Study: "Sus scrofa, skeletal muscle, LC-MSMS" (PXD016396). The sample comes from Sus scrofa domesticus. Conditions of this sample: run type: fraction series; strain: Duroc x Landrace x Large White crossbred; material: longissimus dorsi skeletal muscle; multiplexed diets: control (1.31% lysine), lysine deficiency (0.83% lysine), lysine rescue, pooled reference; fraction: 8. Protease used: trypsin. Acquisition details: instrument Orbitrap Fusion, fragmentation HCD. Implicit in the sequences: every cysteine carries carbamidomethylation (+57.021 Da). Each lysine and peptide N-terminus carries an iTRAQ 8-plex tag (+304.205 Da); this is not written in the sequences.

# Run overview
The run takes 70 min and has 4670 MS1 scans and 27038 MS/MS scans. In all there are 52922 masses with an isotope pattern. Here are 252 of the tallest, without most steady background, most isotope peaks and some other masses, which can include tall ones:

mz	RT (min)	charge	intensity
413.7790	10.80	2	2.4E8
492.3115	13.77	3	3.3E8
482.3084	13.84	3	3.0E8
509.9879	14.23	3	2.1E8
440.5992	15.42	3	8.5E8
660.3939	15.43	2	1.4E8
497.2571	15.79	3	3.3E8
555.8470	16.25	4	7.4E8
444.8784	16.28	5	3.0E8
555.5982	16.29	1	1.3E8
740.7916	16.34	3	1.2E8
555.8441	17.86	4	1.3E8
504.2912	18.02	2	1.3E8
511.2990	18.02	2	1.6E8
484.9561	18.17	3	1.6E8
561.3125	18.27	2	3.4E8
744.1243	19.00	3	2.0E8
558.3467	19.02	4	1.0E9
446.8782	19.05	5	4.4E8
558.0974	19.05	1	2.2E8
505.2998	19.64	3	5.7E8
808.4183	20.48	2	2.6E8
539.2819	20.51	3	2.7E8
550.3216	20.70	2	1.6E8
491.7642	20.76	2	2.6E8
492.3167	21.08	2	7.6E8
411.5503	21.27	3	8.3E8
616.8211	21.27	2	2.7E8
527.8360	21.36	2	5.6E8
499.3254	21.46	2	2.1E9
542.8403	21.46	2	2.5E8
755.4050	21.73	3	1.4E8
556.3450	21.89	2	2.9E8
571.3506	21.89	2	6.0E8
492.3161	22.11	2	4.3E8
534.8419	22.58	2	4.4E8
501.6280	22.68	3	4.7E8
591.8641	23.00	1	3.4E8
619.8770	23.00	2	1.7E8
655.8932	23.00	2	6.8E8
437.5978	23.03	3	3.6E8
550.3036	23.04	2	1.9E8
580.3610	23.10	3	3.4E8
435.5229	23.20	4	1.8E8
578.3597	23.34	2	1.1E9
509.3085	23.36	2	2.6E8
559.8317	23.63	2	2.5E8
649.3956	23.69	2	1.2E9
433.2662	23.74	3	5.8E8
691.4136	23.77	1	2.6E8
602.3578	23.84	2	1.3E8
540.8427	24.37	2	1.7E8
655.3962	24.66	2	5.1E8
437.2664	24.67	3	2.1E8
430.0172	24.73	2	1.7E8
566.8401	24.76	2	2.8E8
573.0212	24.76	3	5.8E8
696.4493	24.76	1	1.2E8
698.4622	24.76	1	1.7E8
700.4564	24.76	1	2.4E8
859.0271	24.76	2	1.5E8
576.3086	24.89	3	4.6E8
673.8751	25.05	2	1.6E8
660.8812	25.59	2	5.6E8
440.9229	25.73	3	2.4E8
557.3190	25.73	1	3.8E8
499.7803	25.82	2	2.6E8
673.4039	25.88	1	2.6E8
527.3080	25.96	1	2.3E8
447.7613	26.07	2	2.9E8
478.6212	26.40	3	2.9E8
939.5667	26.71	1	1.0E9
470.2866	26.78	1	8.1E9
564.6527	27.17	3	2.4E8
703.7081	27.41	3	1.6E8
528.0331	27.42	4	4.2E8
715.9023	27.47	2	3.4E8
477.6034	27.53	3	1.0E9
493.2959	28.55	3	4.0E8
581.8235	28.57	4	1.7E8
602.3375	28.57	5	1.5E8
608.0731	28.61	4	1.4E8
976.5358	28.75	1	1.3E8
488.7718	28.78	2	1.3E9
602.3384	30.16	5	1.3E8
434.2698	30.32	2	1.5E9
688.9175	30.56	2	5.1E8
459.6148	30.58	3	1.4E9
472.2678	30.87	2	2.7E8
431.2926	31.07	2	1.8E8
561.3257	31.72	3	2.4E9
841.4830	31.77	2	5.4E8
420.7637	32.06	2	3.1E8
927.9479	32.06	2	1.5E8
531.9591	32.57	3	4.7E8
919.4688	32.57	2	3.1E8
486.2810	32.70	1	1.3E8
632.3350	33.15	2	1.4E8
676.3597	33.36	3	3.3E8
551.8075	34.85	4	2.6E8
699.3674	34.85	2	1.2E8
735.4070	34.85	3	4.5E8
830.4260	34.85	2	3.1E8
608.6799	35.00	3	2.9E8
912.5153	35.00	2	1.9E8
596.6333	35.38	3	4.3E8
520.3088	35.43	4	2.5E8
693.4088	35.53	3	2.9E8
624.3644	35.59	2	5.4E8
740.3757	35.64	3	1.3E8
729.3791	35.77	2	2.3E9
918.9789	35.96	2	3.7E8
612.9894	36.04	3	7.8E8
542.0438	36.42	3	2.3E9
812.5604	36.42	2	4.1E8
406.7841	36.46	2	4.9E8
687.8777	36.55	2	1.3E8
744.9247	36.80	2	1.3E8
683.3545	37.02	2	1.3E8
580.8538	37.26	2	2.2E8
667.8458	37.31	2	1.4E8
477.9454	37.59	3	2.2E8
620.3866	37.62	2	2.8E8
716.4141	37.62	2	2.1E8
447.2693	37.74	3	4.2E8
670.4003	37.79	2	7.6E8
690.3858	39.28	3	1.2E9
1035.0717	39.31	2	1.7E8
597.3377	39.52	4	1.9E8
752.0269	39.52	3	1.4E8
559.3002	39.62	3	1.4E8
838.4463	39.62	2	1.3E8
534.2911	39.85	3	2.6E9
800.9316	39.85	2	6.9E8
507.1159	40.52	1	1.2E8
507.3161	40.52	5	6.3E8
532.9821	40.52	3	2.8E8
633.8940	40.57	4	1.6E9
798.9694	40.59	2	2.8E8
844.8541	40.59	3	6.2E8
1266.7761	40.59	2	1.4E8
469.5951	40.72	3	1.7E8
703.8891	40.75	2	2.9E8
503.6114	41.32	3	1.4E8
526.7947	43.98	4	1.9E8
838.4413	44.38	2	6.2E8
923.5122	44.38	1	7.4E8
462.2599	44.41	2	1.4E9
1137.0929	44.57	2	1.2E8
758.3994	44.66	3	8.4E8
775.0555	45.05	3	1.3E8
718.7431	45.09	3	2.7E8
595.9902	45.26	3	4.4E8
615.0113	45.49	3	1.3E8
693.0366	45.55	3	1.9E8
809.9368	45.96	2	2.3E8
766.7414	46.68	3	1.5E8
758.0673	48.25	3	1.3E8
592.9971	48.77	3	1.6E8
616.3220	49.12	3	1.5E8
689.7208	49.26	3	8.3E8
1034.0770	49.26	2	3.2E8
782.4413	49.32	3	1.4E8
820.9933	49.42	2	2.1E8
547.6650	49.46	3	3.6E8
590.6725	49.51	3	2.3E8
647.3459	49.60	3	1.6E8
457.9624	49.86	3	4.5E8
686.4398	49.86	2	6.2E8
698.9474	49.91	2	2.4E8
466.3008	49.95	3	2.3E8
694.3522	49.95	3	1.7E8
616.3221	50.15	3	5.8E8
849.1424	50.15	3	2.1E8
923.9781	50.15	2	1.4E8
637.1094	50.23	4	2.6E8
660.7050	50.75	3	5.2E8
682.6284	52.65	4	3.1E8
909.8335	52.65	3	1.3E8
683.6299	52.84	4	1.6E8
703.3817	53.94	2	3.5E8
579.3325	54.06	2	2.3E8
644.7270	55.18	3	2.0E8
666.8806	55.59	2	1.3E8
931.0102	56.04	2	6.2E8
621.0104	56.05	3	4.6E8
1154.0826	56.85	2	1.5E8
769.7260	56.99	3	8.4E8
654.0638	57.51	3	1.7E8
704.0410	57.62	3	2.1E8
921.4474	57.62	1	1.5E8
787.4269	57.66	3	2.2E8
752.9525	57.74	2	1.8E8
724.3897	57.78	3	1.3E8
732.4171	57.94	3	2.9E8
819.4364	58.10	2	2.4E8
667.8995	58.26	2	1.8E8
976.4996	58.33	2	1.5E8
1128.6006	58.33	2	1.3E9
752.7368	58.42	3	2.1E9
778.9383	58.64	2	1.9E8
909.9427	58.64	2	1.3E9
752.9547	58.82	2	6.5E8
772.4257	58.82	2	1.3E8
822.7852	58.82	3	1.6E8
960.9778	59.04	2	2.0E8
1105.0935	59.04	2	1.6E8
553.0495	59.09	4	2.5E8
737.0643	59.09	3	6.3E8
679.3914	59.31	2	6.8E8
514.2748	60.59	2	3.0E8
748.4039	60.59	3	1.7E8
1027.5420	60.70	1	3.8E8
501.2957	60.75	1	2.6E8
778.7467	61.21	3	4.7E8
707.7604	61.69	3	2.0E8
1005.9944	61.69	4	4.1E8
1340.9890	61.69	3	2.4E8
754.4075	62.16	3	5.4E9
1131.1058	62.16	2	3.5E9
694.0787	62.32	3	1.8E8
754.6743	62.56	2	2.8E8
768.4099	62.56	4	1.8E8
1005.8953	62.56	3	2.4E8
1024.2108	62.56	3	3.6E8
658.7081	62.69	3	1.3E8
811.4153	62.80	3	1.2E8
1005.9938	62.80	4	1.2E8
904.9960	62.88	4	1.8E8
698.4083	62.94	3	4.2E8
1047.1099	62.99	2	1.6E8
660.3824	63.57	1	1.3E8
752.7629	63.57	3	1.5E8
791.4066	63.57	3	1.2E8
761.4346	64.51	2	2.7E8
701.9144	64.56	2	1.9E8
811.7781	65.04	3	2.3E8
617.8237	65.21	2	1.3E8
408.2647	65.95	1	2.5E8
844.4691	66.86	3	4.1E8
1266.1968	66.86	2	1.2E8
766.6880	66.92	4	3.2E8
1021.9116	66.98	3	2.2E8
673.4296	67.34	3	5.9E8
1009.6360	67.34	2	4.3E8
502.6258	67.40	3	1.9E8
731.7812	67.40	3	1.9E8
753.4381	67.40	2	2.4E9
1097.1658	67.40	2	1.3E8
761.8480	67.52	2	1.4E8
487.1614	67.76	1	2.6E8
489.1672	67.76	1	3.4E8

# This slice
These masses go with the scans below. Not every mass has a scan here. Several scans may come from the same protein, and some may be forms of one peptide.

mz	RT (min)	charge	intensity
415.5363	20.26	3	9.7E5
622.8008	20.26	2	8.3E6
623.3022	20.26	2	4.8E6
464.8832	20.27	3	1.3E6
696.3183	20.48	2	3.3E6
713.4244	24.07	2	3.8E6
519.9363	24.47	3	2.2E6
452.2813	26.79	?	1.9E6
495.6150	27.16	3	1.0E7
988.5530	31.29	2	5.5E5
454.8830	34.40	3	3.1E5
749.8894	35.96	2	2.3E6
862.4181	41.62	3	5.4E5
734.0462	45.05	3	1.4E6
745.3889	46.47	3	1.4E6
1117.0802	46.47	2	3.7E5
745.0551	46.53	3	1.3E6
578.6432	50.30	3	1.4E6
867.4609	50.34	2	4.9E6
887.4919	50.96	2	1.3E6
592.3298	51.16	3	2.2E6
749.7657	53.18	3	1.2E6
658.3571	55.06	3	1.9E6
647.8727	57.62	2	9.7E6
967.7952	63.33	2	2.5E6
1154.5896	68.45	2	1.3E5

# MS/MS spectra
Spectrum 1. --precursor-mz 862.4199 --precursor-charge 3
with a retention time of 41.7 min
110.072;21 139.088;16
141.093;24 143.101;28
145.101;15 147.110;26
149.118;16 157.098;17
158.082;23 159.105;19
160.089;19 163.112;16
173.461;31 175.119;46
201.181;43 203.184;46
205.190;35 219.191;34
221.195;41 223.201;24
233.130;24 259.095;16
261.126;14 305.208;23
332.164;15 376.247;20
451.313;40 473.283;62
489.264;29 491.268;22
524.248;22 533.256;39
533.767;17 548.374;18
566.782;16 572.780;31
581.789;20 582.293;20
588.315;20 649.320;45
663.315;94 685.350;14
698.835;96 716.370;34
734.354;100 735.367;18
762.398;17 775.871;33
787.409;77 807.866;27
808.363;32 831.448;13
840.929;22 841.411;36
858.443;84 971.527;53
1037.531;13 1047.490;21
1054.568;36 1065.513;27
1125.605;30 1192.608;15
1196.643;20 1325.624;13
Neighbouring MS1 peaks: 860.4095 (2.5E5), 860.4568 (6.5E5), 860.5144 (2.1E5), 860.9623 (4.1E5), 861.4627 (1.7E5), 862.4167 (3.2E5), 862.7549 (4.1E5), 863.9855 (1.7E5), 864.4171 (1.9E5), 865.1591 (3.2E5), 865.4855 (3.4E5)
Candidate: ADRDESSPYAAM(ox)LAAQDVAQR
Confidence in the match: very high
Also possible: -
From: Small ribosomal subunit protein uS11 (RPS14, A0A287BHE7)
Peak annotations: 734.354 [b(11)^2]; 698.835 [b(10)^2]; 663.315 [b(9)^2]; 858.443 [y(8)]; 787.409 [y(7)]; 473.283 [y(4)]; 971.527 [y(9)]; 175.119 [y(1)]; 533.256 [b(7)^2]; 1054.568 [y(10)-CH4SO]; 841.411 [y(8)-NH3]; 716.370 [y(6)]; 808.363 [b(12)^2 isotope]; 572.780 [b(8)-H2O^2]; 1125.605 [y(11)-CH4SO]; 807.866 [b(12)^2]; 1065.513 [b(7)]; 233.130 [M(ox)L-CO internal]; 524.248 [b(7)-H2O^2]; 491.268 [b(2)]; 1047.490 [b(7)-H2O]; 1196.643 [y(12)-CH4SO]; 376.247 [b(1)]; 588.315 [y(5)]; 582.293 [b(8)^2 isotope]; 581.789 [b(8)^2]; 762.398 [b(4)]; 332.164 [AM(ox)L internal]; 261.126 [M(ox)L internal]; 1325.624 [b(9)]

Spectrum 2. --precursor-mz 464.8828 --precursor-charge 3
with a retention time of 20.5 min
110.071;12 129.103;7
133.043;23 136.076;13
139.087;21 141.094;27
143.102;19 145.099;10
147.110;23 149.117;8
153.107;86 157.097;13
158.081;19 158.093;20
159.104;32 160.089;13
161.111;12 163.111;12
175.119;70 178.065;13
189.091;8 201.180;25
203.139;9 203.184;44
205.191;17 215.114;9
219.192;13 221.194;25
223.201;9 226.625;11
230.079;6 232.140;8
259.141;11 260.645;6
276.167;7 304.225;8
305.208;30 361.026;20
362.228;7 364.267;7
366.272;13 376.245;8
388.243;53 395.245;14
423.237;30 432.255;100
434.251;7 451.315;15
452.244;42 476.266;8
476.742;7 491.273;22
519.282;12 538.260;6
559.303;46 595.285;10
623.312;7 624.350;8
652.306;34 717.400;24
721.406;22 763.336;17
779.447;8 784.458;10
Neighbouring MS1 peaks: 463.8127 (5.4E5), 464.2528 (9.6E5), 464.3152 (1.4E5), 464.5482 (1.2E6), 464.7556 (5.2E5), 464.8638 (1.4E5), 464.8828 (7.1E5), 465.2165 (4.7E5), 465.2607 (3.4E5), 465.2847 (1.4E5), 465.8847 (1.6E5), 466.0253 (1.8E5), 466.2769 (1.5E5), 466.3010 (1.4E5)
Candidate: M(ox)CQGGDFTR as its M+1 isotope
Confidence in the match: very high
Also possible: -
From: Peptidyl-prolyl cis-trans isomerase A (PPIA, P62936)
Peak annotations: 175.119 [y(1)]; 452.244 [b(1)]; 652.306 [y(6)]; 423.237 [y(3)]; 133.043 [immonium C(cam)]; 158.093 [y(1)-NH3]; 763.336 [y(7)-NH3]; 259.141 [y(2)-NH3]; 595.285 [y(5)]; 276.167 [y(2)]; 538.260 [y(4)]

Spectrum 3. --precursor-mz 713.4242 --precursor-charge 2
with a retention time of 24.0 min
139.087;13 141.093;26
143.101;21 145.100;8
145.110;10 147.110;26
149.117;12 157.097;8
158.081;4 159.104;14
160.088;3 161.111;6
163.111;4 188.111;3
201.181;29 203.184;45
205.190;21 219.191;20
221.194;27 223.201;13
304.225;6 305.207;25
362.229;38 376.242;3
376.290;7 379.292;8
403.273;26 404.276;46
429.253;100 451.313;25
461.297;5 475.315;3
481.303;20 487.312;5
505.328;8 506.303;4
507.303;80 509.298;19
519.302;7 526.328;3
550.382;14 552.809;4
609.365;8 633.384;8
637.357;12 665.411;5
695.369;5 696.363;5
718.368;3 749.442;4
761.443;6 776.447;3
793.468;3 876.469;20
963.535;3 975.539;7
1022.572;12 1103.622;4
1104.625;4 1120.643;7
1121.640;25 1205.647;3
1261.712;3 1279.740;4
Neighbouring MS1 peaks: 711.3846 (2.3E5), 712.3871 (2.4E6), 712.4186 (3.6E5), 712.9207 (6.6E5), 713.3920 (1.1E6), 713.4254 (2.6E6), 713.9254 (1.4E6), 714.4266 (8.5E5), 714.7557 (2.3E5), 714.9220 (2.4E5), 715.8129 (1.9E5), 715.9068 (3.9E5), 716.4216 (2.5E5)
Candidate: VTQQDVK
Confidence in the match: very high
Also possible: -
From: Radixin (RDX, P26044)
Peak annotations: 404.276 [b(1)]; 451.313 [y(1)]; 876.469 [b(5)]; 550.382 [y(2)]; 1022.572 [y(6)]; 505.328 [b(2)]; 633.384 [b(3)]; 975.539 [b(6)]; 761.443 [b(4)]; 665.411 [y(3)]; 487.312 [b(2)-H2O]; 793.468 [y(4)]; 776.447 [y(4)-NH3]

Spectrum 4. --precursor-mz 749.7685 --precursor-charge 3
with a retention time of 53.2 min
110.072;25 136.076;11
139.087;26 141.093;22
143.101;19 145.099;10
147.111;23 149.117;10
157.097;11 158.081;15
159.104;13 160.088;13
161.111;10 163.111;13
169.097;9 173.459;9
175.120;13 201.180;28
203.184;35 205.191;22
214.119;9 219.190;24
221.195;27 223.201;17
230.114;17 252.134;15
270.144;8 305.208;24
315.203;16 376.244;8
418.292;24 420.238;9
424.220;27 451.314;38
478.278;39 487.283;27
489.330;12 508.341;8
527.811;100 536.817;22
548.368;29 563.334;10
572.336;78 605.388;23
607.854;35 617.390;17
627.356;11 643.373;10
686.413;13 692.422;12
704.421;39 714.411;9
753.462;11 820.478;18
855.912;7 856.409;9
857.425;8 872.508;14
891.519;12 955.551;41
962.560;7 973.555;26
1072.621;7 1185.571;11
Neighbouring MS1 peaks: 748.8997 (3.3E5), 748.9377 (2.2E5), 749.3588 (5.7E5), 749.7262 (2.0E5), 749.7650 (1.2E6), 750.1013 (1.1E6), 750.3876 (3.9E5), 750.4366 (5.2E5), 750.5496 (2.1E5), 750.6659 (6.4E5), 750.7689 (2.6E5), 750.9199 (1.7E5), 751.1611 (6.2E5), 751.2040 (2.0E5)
Candidate: LAGASPATVAAAAAAGSGPK
Confidence in the match: very high
Also possible: -
From: Leucine-rich repeat flightless-interacting protein 1 (FLII, A0A0B8RTP4)
Peak annotations: 955.551 [b(8)-H2O]; 704.421 [b(5)]; 451.314 [y(1)]; 548.368 [y(2)]; 973.555 [b(8)]; 418.292 [b(1)]; 305.208 [intact tag]; 605.388 [y(3)]; 820.478 [y(6)]; 617.390 [b(4)]; 252.134 [PAT-H2O internal]; 872.508 [b(7)]; 686.413 [b(5)-H2O]; 489.330 [b(2)]; 891.519 [y(7)]; 692.422 [y(4)]; 214.119 [AAA internal]; 270.144 [PAT internal]; 962.560 [y(8)]; 1072.621 [b(9)]

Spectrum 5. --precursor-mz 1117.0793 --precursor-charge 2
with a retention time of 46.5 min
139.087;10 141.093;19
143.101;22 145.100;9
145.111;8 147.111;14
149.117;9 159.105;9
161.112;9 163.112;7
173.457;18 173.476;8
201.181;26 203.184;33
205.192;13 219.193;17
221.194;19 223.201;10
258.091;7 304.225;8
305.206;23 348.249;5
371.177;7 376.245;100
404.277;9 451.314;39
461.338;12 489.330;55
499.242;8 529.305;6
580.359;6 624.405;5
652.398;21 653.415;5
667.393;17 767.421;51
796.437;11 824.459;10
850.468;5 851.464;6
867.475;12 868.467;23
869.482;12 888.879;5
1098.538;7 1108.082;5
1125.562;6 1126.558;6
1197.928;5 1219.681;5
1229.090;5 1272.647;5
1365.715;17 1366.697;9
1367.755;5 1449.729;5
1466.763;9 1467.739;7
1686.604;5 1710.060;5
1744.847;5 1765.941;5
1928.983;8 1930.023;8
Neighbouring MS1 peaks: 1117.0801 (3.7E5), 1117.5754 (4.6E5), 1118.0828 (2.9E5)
Candidate: AIYDTPCIQAESEK
Confidence in the match: very high
Also possible: -
From: 26S proteasome non-ATPase regulatory subunit 12 (PSMD12, A0A4X1SWC8)
Peak annotations: 376.245 [b(1)]; 489.330 [b(2)]; 767.421 [b(4)]; 451.314 [y(1)]; 868.467 [b(5)]; 652.398 [b(3)]; 1365.715 [y(9)]; 667.393 [y(3)]; 461.338 [a(2)]; 867.475 [y(5)]; 796.437 [y(4)]; 1466.763 [y(10)]; 1366.697 [b(9)]; 371.177 [PCI internal]; 258.091 [PC internal]; 1126.558 [b(7) isotope]; 580.359 [y(2)]; 1125.562 [b(7)]; 348.249 [a(1)]; 624.405 [a(3)]; 1744.847 [y(12)]; 1449.729 [y(10)-NH3]; 1108.082 [prec-H2O^2]; 850.468 [b(5)-H2O]

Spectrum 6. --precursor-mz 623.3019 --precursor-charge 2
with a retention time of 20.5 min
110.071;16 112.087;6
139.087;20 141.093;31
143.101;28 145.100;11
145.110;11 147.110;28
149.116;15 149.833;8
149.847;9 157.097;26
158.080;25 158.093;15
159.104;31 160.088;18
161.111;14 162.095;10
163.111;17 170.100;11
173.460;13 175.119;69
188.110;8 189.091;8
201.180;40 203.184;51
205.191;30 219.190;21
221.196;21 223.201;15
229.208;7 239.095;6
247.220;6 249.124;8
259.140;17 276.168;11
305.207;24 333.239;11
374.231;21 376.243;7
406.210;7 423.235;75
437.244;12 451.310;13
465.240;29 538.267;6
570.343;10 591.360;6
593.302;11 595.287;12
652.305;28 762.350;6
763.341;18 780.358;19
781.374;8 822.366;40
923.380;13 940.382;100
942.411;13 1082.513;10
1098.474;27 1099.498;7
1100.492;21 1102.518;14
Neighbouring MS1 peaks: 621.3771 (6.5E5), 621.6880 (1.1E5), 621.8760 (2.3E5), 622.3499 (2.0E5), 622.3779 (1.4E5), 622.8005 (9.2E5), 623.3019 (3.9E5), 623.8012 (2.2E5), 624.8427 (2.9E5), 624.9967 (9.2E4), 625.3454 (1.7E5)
Candidate: CQGGDFTR as its M+1 isotope
Confidence in the match: very high
Also possible: -
From: Peptidyl-prolyl cis-trans isomerase A (PPIA, P62936)
Peak annotations: 423.235 [y(3)]; 175.119 [y(1)]; 822.366 [b(5)]; 465.240 [b(1)]; 652.305 [y(6)]; 780.358 [y(7)]; 763.341 [y(7)-NH3]; 259.140 [y(2)-NH3]; 158.093 [y(1)-NH3]; 595.287 [y(5)]; 437.244 [a(1)]; 593.302 [b(2)]; 276.168 [y(2)]; 406.210 [y(3)-NH3]; 538.267 [y(4)]; 762.350 [y(7)-H2O]; 112.087 [immonium R-NH3]

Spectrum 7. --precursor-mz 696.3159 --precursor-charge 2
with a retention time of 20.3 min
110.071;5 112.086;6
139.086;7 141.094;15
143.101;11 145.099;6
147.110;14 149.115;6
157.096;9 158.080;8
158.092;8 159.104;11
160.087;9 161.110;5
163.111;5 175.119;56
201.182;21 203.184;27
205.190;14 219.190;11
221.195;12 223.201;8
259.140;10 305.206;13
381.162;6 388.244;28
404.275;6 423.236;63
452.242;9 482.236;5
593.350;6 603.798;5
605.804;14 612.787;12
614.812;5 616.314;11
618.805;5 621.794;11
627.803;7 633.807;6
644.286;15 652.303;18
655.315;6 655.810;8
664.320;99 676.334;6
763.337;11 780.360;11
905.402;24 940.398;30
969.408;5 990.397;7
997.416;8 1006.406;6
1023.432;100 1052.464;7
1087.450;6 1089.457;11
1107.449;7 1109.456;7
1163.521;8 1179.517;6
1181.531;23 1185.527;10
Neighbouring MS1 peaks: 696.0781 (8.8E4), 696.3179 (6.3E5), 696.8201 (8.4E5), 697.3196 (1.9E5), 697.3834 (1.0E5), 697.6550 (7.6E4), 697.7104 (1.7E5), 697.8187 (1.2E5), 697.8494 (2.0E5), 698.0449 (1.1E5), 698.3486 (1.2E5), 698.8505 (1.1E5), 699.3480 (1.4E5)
Candidate: M(ox)CQGGDFTR
Confidence in the match: very high
Also possible: -
From: Peptidyl-prolyl cis-trans isomerase A (PPIA, P62936)
Peak annotations: 664.320 [prec-CH4SO^2]; 423.236 [y(3)]; 175.119 [y(1)]; 940.398 [y(8)]; 652.303 [y(6)]; 780.360 [y(7)]; 763.337 [y(7)-NH3]; 259.140 [y(2)-NH3]; 452.242 [b(1)]; 158.092 [y(1)-NH3]; 112.086 [immonium R-NH3]; 676.334 [b(3)-CH4SO]; 969.408 [b(6)]

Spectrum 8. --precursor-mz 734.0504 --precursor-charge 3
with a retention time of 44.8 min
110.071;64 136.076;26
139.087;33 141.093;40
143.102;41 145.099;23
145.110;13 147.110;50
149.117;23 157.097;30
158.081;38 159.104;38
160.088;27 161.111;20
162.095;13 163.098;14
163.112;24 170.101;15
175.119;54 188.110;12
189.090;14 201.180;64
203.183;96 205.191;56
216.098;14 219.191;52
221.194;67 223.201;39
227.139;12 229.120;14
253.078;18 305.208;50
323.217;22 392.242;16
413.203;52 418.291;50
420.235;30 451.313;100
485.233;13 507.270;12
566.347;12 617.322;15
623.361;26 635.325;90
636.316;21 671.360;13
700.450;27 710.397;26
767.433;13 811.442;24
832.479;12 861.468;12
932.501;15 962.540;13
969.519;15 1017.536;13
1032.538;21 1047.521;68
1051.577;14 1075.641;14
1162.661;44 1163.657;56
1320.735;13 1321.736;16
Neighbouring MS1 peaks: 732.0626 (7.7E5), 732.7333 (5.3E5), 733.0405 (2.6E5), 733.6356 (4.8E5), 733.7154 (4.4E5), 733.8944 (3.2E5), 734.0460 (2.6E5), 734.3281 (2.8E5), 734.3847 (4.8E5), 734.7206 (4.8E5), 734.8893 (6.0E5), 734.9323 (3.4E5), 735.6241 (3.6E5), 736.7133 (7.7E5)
Candidate: DSQPSLDLASATSGDK
Confidence in the match: very high
Also possible: -
From: WD repeat-containing protein 44 (WDR44, A0A480TKL8)
Peak annotations: 451.313 [y(1)]; 635.325 [b(3)]; 1047.521 [b(7)]; 413.203 [PSLD internal]; 420.235 [b(1)]; 710.397 [y(4)]; 623.361 [y(3)]; 811.442 [y(5)]; 392.242 [a(1)]; 932.501 [b(6)]; 969.519 [y(7)]; 617.322 [b(3)-H2O]; 507.270 [b(2)]; 566.347 [y(2)]

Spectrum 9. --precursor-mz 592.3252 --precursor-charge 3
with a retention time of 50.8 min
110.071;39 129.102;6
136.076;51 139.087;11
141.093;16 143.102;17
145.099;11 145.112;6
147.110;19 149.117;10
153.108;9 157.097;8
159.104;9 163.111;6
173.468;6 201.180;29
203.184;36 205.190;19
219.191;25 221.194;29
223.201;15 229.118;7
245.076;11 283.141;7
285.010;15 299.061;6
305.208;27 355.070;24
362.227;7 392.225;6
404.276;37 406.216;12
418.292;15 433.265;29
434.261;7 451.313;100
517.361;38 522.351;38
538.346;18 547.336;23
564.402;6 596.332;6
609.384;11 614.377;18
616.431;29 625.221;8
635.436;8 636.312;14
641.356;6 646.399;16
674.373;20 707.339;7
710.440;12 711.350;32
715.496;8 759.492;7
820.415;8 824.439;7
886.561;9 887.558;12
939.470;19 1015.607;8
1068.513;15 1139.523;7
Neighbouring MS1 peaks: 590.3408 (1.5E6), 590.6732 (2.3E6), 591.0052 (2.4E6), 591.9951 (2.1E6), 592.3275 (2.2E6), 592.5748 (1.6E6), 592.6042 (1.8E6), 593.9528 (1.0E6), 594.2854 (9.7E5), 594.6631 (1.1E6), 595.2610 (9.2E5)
Candidate: QYDIDEALAK as its M+1 isotope
Confidence in the match: high
Also possible: -
From: Plectin (A0A8D0NHE9)
Peak annotations: 451.313 [y(1)]; 136.076 [immonium Y]; 522.351 [y(2)]; 711.350 [b(3)]; 433.265 [b(1)]; 939.470 [b(5)]; 1068.513 [b(6)]; 635.436 [y(3)]; 824.439 [b(4)]; 1139.523 [b(7)]; 596.332 [b(2)]

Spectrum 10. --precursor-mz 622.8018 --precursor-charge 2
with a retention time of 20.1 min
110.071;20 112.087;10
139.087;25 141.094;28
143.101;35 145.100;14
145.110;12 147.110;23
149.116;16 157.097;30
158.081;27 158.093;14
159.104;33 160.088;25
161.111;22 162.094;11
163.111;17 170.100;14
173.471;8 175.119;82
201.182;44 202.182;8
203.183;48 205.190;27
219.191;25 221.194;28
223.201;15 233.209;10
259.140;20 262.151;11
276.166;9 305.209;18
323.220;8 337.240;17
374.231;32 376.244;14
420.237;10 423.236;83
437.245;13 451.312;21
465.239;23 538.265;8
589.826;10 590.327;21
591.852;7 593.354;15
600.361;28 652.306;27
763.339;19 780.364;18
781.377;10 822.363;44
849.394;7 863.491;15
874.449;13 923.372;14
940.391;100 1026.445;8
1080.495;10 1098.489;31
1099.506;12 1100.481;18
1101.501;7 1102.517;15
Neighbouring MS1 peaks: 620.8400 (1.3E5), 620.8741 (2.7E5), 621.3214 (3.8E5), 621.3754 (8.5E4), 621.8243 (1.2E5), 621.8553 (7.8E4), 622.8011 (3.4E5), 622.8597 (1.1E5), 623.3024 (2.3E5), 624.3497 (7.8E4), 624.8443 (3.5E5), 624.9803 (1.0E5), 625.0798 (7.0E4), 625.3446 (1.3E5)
Relative to scan 7, this peptide measures about 147.03 Da lighter. Recurring here: scan 7's y(1), y(3), y(6) and y(7). Shifted by that mass: scan 7's b(6) to 822.363 (b(5) here).
Candidate: CQGGDFTR
Confidence in the match: very high
Also possible: -
From: Peptidyl-prolyl cis-trans isomerase A (PPIA, P62936)
Peak annotations: 423.236 [y(3)]; 175.119 [y(1)]; 822.363 [b(5)]; 652.306 [y(6)]; 465.239 [b(1)]; 259.140 [y(2)-NH3]; 763.339 [y(7)-NH3]; 780.364 [y(7)]; 158.093 [y(1)-NH3]; 437.245 [a(1)]; 112.087 [immonium R-NH3]; 276.166 [y(2)]; 538.265 [y(4)]

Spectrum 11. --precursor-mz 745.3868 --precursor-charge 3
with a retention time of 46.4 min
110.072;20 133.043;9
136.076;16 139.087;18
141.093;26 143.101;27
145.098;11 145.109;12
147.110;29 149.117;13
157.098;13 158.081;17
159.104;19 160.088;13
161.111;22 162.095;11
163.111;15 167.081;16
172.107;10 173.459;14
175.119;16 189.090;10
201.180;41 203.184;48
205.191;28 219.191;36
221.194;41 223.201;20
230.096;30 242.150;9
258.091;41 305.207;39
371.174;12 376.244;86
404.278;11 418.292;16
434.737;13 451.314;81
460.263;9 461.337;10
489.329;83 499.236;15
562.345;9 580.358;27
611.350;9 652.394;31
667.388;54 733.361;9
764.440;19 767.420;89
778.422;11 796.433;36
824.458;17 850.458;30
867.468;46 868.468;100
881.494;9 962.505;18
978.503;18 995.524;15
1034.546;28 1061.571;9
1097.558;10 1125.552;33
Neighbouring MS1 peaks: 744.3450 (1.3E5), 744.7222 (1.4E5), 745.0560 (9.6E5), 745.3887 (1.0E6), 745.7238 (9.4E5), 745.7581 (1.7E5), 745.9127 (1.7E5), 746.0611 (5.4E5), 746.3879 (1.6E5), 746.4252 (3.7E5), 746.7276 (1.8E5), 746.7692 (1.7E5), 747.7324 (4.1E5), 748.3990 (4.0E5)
Candidate: AIYDTPCIQAESEK as its M+1 isotope
Confidence in the match: very high
Also possible: -
From: 26S proteasome non-ATPase regulatory subunit 12 (PSMD12, A0A4X1SWC8)
Peak annotations: 868.468 [b(5)]; 767.420 [b(4)]; 376.244 [b(1)]; 489.329 [b(2)]; 451.314 [y(1)]; 667.388 [y(3)]; 867.468 [y(5)]; 258.091 [PC internal]; 796.433 [y(4)]; 1125.552 [b(7)]; 652.394 [b(3)]; 230.096 [PC-CO internal]; 850.458 [b(5)-H2O]; 580.358 [y(2)]; 978.503 [y(6)-NH3]; 136.076 [immonium Y]; 995.524 [y(6)]; 371.174 [PCI internal]; 778.422 [y(4)-H2O]; 1097.558 [a(7)]; 461.337 [a(2)]; 242.150 [IQ internal]; 133.043 [immonium C(cam)]; 562.345 [y(2)-H2O]

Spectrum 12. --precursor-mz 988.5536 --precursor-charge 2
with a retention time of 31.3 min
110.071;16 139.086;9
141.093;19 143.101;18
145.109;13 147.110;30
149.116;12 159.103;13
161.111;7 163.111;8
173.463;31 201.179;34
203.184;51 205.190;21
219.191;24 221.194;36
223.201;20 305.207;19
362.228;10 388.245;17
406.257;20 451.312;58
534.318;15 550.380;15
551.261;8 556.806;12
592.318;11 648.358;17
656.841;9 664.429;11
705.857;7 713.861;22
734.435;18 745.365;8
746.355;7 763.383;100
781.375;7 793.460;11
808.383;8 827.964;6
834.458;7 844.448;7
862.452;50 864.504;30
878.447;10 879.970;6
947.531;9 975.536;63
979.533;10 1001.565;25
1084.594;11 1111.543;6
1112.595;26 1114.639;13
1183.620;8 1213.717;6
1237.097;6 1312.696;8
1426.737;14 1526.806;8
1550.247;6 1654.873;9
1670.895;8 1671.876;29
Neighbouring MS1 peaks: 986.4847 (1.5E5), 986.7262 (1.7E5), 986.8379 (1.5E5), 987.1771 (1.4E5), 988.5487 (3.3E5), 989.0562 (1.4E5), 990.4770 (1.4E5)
Candidate: TQNDVLHAENVK
Confidence in the match: very high
Also possible: -
From: Radixin (RDX, P26044)
Peak annotations: 763.383 [b(4)]; 975.536 [b(6)]; 451.312 [y(1)]; 862.452 [b(5)]; 864.504 [y(5)]; 1112.595 [b(7)]; 1001.565 [y(6)]; 713.861 [b(10)^2]; 406.257 [b(1)]; 648.358 [b(3)]; 110.071 [immonium H]; 534.318 [b(2)]; 550.380 [y(2)]; 1426.737 [b(10)]; 1114.639 [y(7)]; 556.806 [b(7)^2]; 1084.594 [a(7)]; 793.460 [y(4)]; 664.429 [y(3)]; 592.318 [b(8)^2]; 979.533 [prec-H2O^2]; 656.841 [b(9)^2]; 1183.620 [b(8)]; 745.365 [b(4)-H2O]; 746.355 [b(4)-NH3]; 844.448 [b(5)-H2O]; 834.458 [a(5)]; 1213.717 [y(8)]

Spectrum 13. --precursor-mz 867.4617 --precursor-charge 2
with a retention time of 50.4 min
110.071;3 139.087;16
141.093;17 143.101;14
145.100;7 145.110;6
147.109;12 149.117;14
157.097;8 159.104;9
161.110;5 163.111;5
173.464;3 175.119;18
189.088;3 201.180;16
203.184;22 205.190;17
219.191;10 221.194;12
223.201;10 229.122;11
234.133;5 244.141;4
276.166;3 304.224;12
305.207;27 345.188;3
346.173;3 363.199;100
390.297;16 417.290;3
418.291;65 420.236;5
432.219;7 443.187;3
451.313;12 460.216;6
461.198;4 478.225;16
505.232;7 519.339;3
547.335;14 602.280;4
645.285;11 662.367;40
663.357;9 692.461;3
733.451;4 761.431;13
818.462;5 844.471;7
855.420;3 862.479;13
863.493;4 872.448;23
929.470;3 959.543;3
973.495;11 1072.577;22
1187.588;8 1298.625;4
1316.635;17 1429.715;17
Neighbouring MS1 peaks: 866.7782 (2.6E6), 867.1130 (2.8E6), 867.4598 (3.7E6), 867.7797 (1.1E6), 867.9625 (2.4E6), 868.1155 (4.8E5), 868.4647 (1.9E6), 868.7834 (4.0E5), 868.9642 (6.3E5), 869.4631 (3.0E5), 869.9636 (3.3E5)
Candidate: IEDVTPIPSDSTR
Confidence in the match: very high
Also possible: -
From: Small ribosomal subunit protein uS11 (RPS14, A0A287BHE7)
Peak annotations: 363.199 [y(3)]; 418.291 [b(1)]; 662.367 [b(3)]; 872.448 [y(8)]; 1072.577 [y(10)]; 175.119 [y(1)]; 1316.635 [y(12)]; 478.225 [y(4)]; 390.297 [a(1)]; 547.335 [b(2)]; 862.479 [b(5)]; 761.431 [b(4)]; 645.285 [y(6)-NH3]; 973.495 [y(9)]; 1187.588 [y(11)]; 844.471 [b(5)-H2O]; 460.216 [y(4)-H2O]; 1298.625 [y(12)-H2O]; 461.198 [y(4)-NH3]; 345.188 [y(3)-H2O]; 519.339 [a(2)]; 855.420 [y(8)-NH3]; 959.543 [b(6)]; 189.088 [ST internal]; 276.166 [y(2)]; 346.173 [y(3)-NH3]

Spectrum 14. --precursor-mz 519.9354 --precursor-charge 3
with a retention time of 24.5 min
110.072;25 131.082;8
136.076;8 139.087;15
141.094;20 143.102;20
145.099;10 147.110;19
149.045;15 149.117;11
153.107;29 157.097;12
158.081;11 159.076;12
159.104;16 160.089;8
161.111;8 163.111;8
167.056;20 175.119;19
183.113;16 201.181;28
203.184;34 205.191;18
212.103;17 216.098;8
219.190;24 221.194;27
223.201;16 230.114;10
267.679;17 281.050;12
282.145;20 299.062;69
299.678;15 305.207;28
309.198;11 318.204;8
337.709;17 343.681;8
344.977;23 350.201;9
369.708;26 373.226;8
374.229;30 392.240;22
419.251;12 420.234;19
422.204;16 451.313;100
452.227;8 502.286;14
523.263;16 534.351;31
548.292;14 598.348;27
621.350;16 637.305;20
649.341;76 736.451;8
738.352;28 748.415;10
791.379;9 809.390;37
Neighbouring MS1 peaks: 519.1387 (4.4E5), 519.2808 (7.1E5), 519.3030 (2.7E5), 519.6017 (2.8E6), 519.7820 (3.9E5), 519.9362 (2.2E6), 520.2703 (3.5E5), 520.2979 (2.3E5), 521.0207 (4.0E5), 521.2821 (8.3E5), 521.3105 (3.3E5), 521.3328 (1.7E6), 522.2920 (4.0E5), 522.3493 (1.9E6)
Candidate: unassigned

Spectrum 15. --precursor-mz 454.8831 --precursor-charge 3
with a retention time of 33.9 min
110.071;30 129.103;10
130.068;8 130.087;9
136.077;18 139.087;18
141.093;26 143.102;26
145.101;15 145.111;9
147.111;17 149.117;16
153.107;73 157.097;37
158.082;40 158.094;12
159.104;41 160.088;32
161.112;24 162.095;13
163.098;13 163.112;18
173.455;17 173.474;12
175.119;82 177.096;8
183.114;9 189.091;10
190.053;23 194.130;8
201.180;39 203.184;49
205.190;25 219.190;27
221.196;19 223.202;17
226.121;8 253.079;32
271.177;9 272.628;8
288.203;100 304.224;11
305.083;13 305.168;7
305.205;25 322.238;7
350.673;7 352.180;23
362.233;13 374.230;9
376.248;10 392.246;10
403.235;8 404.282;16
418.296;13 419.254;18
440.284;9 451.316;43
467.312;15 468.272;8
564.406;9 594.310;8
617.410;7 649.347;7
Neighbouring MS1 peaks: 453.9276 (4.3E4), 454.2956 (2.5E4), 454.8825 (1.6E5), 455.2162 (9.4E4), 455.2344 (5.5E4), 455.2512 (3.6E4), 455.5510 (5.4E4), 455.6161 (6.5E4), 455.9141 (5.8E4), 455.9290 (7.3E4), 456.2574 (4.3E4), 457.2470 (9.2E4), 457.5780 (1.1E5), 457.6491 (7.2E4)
Candidate: unassigned

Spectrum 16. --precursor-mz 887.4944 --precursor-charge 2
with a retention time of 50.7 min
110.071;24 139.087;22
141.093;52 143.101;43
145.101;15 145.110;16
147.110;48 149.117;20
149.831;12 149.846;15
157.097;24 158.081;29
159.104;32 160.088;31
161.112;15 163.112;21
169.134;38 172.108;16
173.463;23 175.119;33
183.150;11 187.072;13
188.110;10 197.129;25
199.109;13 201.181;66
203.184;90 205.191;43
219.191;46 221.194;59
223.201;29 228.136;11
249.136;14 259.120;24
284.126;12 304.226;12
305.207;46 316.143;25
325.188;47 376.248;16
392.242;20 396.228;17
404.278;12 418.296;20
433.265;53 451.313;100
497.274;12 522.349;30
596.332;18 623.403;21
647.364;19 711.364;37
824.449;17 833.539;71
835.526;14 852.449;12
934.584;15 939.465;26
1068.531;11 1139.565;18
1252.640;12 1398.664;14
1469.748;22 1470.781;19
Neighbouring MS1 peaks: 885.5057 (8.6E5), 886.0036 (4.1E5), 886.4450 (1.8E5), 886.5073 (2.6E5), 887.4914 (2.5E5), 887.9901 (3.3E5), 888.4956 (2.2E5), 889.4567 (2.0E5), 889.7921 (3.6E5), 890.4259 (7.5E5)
Candidate: QYDIDEALAK
Confidence in the match: very high
Also possible: -
From: Plectin (A0A8D0NHE9)
Peak annotations: 451.313 [y(1)]; 433.265 [b(1)]; 711.364 [b(3)]; 522.349 [y(2)]; 939.465 [b(5)]; 1139.565 [b(7)]; 596.332 [b(2)]; 824.449 [b(4)]; 835.526 [y(5)]; 1252.640 [b(8)]; 1068.531 [b(6)]

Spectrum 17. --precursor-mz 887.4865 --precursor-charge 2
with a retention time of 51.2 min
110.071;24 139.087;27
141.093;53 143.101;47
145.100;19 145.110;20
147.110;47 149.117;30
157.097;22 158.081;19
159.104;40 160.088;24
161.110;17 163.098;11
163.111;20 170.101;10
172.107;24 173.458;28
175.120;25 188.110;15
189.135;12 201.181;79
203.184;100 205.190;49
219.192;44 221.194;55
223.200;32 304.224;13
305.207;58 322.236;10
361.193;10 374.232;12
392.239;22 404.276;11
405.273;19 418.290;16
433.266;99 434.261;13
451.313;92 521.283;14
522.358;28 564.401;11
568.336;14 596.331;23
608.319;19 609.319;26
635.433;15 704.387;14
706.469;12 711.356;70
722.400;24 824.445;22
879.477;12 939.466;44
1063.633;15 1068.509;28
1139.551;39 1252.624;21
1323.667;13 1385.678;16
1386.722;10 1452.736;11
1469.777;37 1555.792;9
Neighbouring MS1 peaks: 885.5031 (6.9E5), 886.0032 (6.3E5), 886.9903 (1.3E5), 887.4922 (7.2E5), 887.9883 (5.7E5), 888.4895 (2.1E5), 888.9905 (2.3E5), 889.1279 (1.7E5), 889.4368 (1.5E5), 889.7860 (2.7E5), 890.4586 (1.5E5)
Same precursor as scan 16 and at about the same time. The peaks in common include that scan's b(3), b(4), b(5), b(6), b(7), b(8), y(1) and y(2).
Candidate: QYDIDEALAK
Confidence in the match: very high
Also possible: -
From: Plectin (A0A8D0NHE9)
Peak annotations: 433.266 [b(1)]; 451.313 [y(1)]; 711.356 [b(3)]; 939.466 [b(5)]; 1139.551 [b(7)]; 522.358 [y(2)]; 1068.509 [b(6)]; 596.331 [b(2)]; 824.445 [b(4)]; 1252.624 [b(8)]; 405.273 [a(1)]; 1063.633 [y(7)]; 635.433 [y(3)]; 568.336 [a(2)]; 1323.667 [b(9)]; 706.469 [y(4)]

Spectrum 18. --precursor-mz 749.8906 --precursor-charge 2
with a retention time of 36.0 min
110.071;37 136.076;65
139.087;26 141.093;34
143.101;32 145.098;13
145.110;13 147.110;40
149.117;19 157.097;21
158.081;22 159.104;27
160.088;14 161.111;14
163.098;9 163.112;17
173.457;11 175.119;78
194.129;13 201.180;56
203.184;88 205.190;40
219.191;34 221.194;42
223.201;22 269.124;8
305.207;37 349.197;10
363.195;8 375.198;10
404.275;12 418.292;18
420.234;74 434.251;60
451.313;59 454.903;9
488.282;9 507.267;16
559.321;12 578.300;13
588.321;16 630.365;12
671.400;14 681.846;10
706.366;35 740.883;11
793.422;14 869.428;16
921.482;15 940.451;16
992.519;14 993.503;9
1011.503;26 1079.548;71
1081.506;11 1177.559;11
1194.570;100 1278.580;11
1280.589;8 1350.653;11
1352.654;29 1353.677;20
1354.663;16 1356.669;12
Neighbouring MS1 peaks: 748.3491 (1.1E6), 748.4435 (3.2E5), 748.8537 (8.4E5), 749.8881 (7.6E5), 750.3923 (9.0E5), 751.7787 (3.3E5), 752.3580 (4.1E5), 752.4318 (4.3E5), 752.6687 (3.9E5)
Candidate: DSAQYAAIAER
Confidence in the match: very high
Also possible: -
From: NudC domain-containing protein 1 (A0A8D1LG94)
Peak annotations: 175.119 [y(1)]; 420.234 [b(1)]; 1079.548 [y(10)]; 136.076 [immonium Y]; 706.366 [b(4)]; 1011.503 [b(7)]; 940.451 [b(6)]; 507.267 [b(2)]; 869.428 [b(5)]; 921.482 [y(8)]; 992.519 [y(9)]; 793.422 [y(7)]; 578.300 [b(3)]; 630.365 [y(6)]; 559.321 [y(5)]; 740.883 [prec-H2O^2]; 375.198 [y(3)]; 488.282 [y(4)]; 993.503 [b(7)-H2O]

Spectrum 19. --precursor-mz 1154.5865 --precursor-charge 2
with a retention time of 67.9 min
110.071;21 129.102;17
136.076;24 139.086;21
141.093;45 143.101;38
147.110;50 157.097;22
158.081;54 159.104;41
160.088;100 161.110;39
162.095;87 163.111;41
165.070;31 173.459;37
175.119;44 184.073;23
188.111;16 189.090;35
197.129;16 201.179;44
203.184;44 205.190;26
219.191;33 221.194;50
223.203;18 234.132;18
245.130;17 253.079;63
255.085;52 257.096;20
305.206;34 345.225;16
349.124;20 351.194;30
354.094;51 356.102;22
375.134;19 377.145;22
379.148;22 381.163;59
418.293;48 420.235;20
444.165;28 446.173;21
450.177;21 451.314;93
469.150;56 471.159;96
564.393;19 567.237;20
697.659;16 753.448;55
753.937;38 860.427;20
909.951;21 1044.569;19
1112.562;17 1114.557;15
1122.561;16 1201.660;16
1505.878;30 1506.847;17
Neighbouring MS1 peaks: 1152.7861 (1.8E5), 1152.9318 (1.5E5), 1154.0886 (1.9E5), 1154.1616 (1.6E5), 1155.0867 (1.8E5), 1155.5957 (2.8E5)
Candidate: no confident match

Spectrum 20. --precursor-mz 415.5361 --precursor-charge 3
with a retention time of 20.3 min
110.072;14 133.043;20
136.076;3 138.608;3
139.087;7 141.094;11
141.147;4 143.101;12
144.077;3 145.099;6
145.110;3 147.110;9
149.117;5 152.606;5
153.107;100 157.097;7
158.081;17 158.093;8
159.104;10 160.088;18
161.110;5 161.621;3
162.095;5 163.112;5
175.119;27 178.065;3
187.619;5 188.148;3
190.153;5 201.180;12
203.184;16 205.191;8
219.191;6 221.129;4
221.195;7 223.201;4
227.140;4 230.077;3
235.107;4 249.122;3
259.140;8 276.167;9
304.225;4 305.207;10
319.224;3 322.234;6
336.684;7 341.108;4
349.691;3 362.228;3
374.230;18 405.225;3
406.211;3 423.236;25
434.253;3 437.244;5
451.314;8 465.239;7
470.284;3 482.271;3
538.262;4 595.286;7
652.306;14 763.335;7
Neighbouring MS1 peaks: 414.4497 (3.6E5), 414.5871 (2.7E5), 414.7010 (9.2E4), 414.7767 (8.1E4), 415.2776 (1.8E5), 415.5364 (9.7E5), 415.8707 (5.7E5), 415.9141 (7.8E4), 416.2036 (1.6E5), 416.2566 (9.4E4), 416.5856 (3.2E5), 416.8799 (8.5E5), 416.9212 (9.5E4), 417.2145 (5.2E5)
Same neutral mass as scan 10, at another charge and at about the same time. Recurring here: that scan's b(1), y(1), y(2), y(3), y(4) and y(6).
Candidate: CQGGDFTR
Confidence in the match: very high
Also possible: -
From: Peptidyl-prolyl cis-trans isomerase A (PPIA, P62936)
Peak annotations: 175.119 [y(1)]; 423.236 [y(3)]; 133.043 [immonium C(cam)]; 652.306 [y(6)]; 276.167 [y(2)]; 259.140 [y(2)-NH3]; 158.093 [y(1)-NH3]; 465.239 [b(1)]; 763.335 [y(7)-NH3]; 595.286 [y(5)]; 437.244 [a(1)]; 538.262 [y(4)]; 230.077 [GGD internal]; 406.211 [y(3)-NH3]; 405.225 [y(3)-H2O]

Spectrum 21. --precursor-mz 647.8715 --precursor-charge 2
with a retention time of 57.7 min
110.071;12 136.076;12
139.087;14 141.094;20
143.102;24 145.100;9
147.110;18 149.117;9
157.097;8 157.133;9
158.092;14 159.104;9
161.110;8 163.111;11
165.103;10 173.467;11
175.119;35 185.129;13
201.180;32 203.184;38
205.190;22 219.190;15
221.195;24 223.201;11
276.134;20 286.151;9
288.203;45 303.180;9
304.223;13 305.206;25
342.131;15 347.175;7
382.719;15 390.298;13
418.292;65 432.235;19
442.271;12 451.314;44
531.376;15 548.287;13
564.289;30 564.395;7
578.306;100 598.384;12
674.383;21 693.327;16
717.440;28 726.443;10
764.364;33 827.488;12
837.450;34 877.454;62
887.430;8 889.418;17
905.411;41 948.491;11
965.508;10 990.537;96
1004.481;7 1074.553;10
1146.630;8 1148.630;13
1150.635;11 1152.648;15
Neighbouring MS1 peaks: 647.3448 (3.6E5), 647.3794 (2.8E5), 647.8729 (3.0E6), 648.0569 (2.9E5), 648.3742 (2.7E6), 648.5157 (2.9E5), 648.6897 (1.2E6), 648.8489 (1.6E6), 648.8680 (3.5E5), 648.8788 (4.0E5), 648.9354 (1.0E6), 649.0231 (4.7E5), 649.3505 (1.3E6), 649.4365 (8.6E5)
Candidate: LLADFQAGR
Confidence in the match: very high
Also possible: -
From: Plectin (A0A8D0NHE9)
Peak annotations: 578.306 [y(5)]; 418.292 [b(1)]; 877.454 [y(8)]; 175.119 [y(1)]; 764.364 [y(7)]; 717.440 [b(4)]; 693.327 [y(6)]; 531.376 [b(2)]; 158.092 [y(1)-NH3]; 390.298 [a(1)]; 286.151 [y(3)-NH3]; 303.180 [y(3)]; 347.175 [y(6)^2]

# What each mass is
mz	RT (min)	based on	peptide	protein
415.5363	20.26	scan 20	CQGGDFTR	PPIA
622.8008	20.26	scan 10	CQGGDFTR	PPIA
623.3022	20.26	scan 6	CQGGDFTR as its M+1 isotope	PPIA
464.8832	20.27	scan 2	M(ox)CQGGDFTR as its M+1 isotope	PPIA
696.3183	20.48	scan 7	M(ox)CQGGDFTR	PPIA
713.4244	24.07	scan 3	VTQQDVK	RDX
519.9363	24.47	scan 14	unlabelled	-
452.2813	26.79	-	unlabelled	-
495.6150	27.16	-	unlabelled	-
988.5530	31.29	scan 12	TQNDVLHAENVK	RDX
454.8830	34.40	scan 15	unlabelled	-
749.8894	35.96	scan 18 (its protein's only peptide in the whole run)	DSAQYAAIAER	NudC domain-containing protein 1 (A0A8D1LG94) (rests on one peptide)
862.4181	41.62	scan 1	ADRDESSPYAAM(ox)LAAQDVAQR	RPS14
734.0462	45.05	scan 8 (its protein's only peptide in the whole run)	DSQPSLDLASATSGDK	WDR44 (rests on one peptide)
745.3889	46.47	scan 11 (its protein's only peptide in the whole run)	AIYDTPCIQAESEK as its M+1 isotope	PSMD12 (rests on one peptide)
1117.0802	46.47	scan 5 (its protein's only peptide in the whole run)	AIYDTPCIQAESEK	PSMD12 (rests on one peptide)
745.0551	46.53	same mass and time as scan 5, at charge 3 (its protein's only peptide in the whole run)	AIYDTPCIQAESEK	PSMD12 (rests on one peptide)
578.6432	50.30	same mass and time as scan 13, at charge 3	IEDVTPIPSDSTR	RPS14
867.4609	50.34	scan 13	IEDVTPIPSDSTR	RPS14
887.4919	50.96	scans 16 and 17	QYDIDEALAK	Plectin (A0A8D0NHE9)
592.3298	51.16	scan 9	QYDIDEALAK as its M+1 isotope	Plectin (A0A8D0NHE9)
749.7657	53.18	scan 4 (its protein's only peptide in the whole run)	LAGASPATVAAAAAAGSGPK	FLII (rests on one peptide)
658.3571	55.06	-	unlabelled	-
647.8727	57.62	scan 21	LLADFQAGR	Plectin (A0A8D0NHE9)
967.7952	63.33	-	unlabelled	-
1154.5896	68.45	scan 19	unlabelled	-

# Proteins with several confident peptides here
- Scans 1 and 13: 2 peptides of Small ribosomal subunit protein uS11 (RPS14, A0A287BHE7). These scans cover residues 64-84 and 129-141 of its 151 residues.
- Scans 2, 6, 7, 10 and 20: 2 peptides of Peptidyl-prolyl cis-trans isomerase A (PPIA, P62936). These scans cover residues 61-69 of its 164 residues.
- Scans 3 and 12: 2 peptides of Radixin (RDX, P26044). These scans cover residues 65-71 and 545-556 of its 583 residues.
- Scans 9, 16, 17 and 21: 2 peptides of Plectin (A0A8D0NHE9). These scans cover residues 4363-4371 and 4961-4970 of its 5470 residues.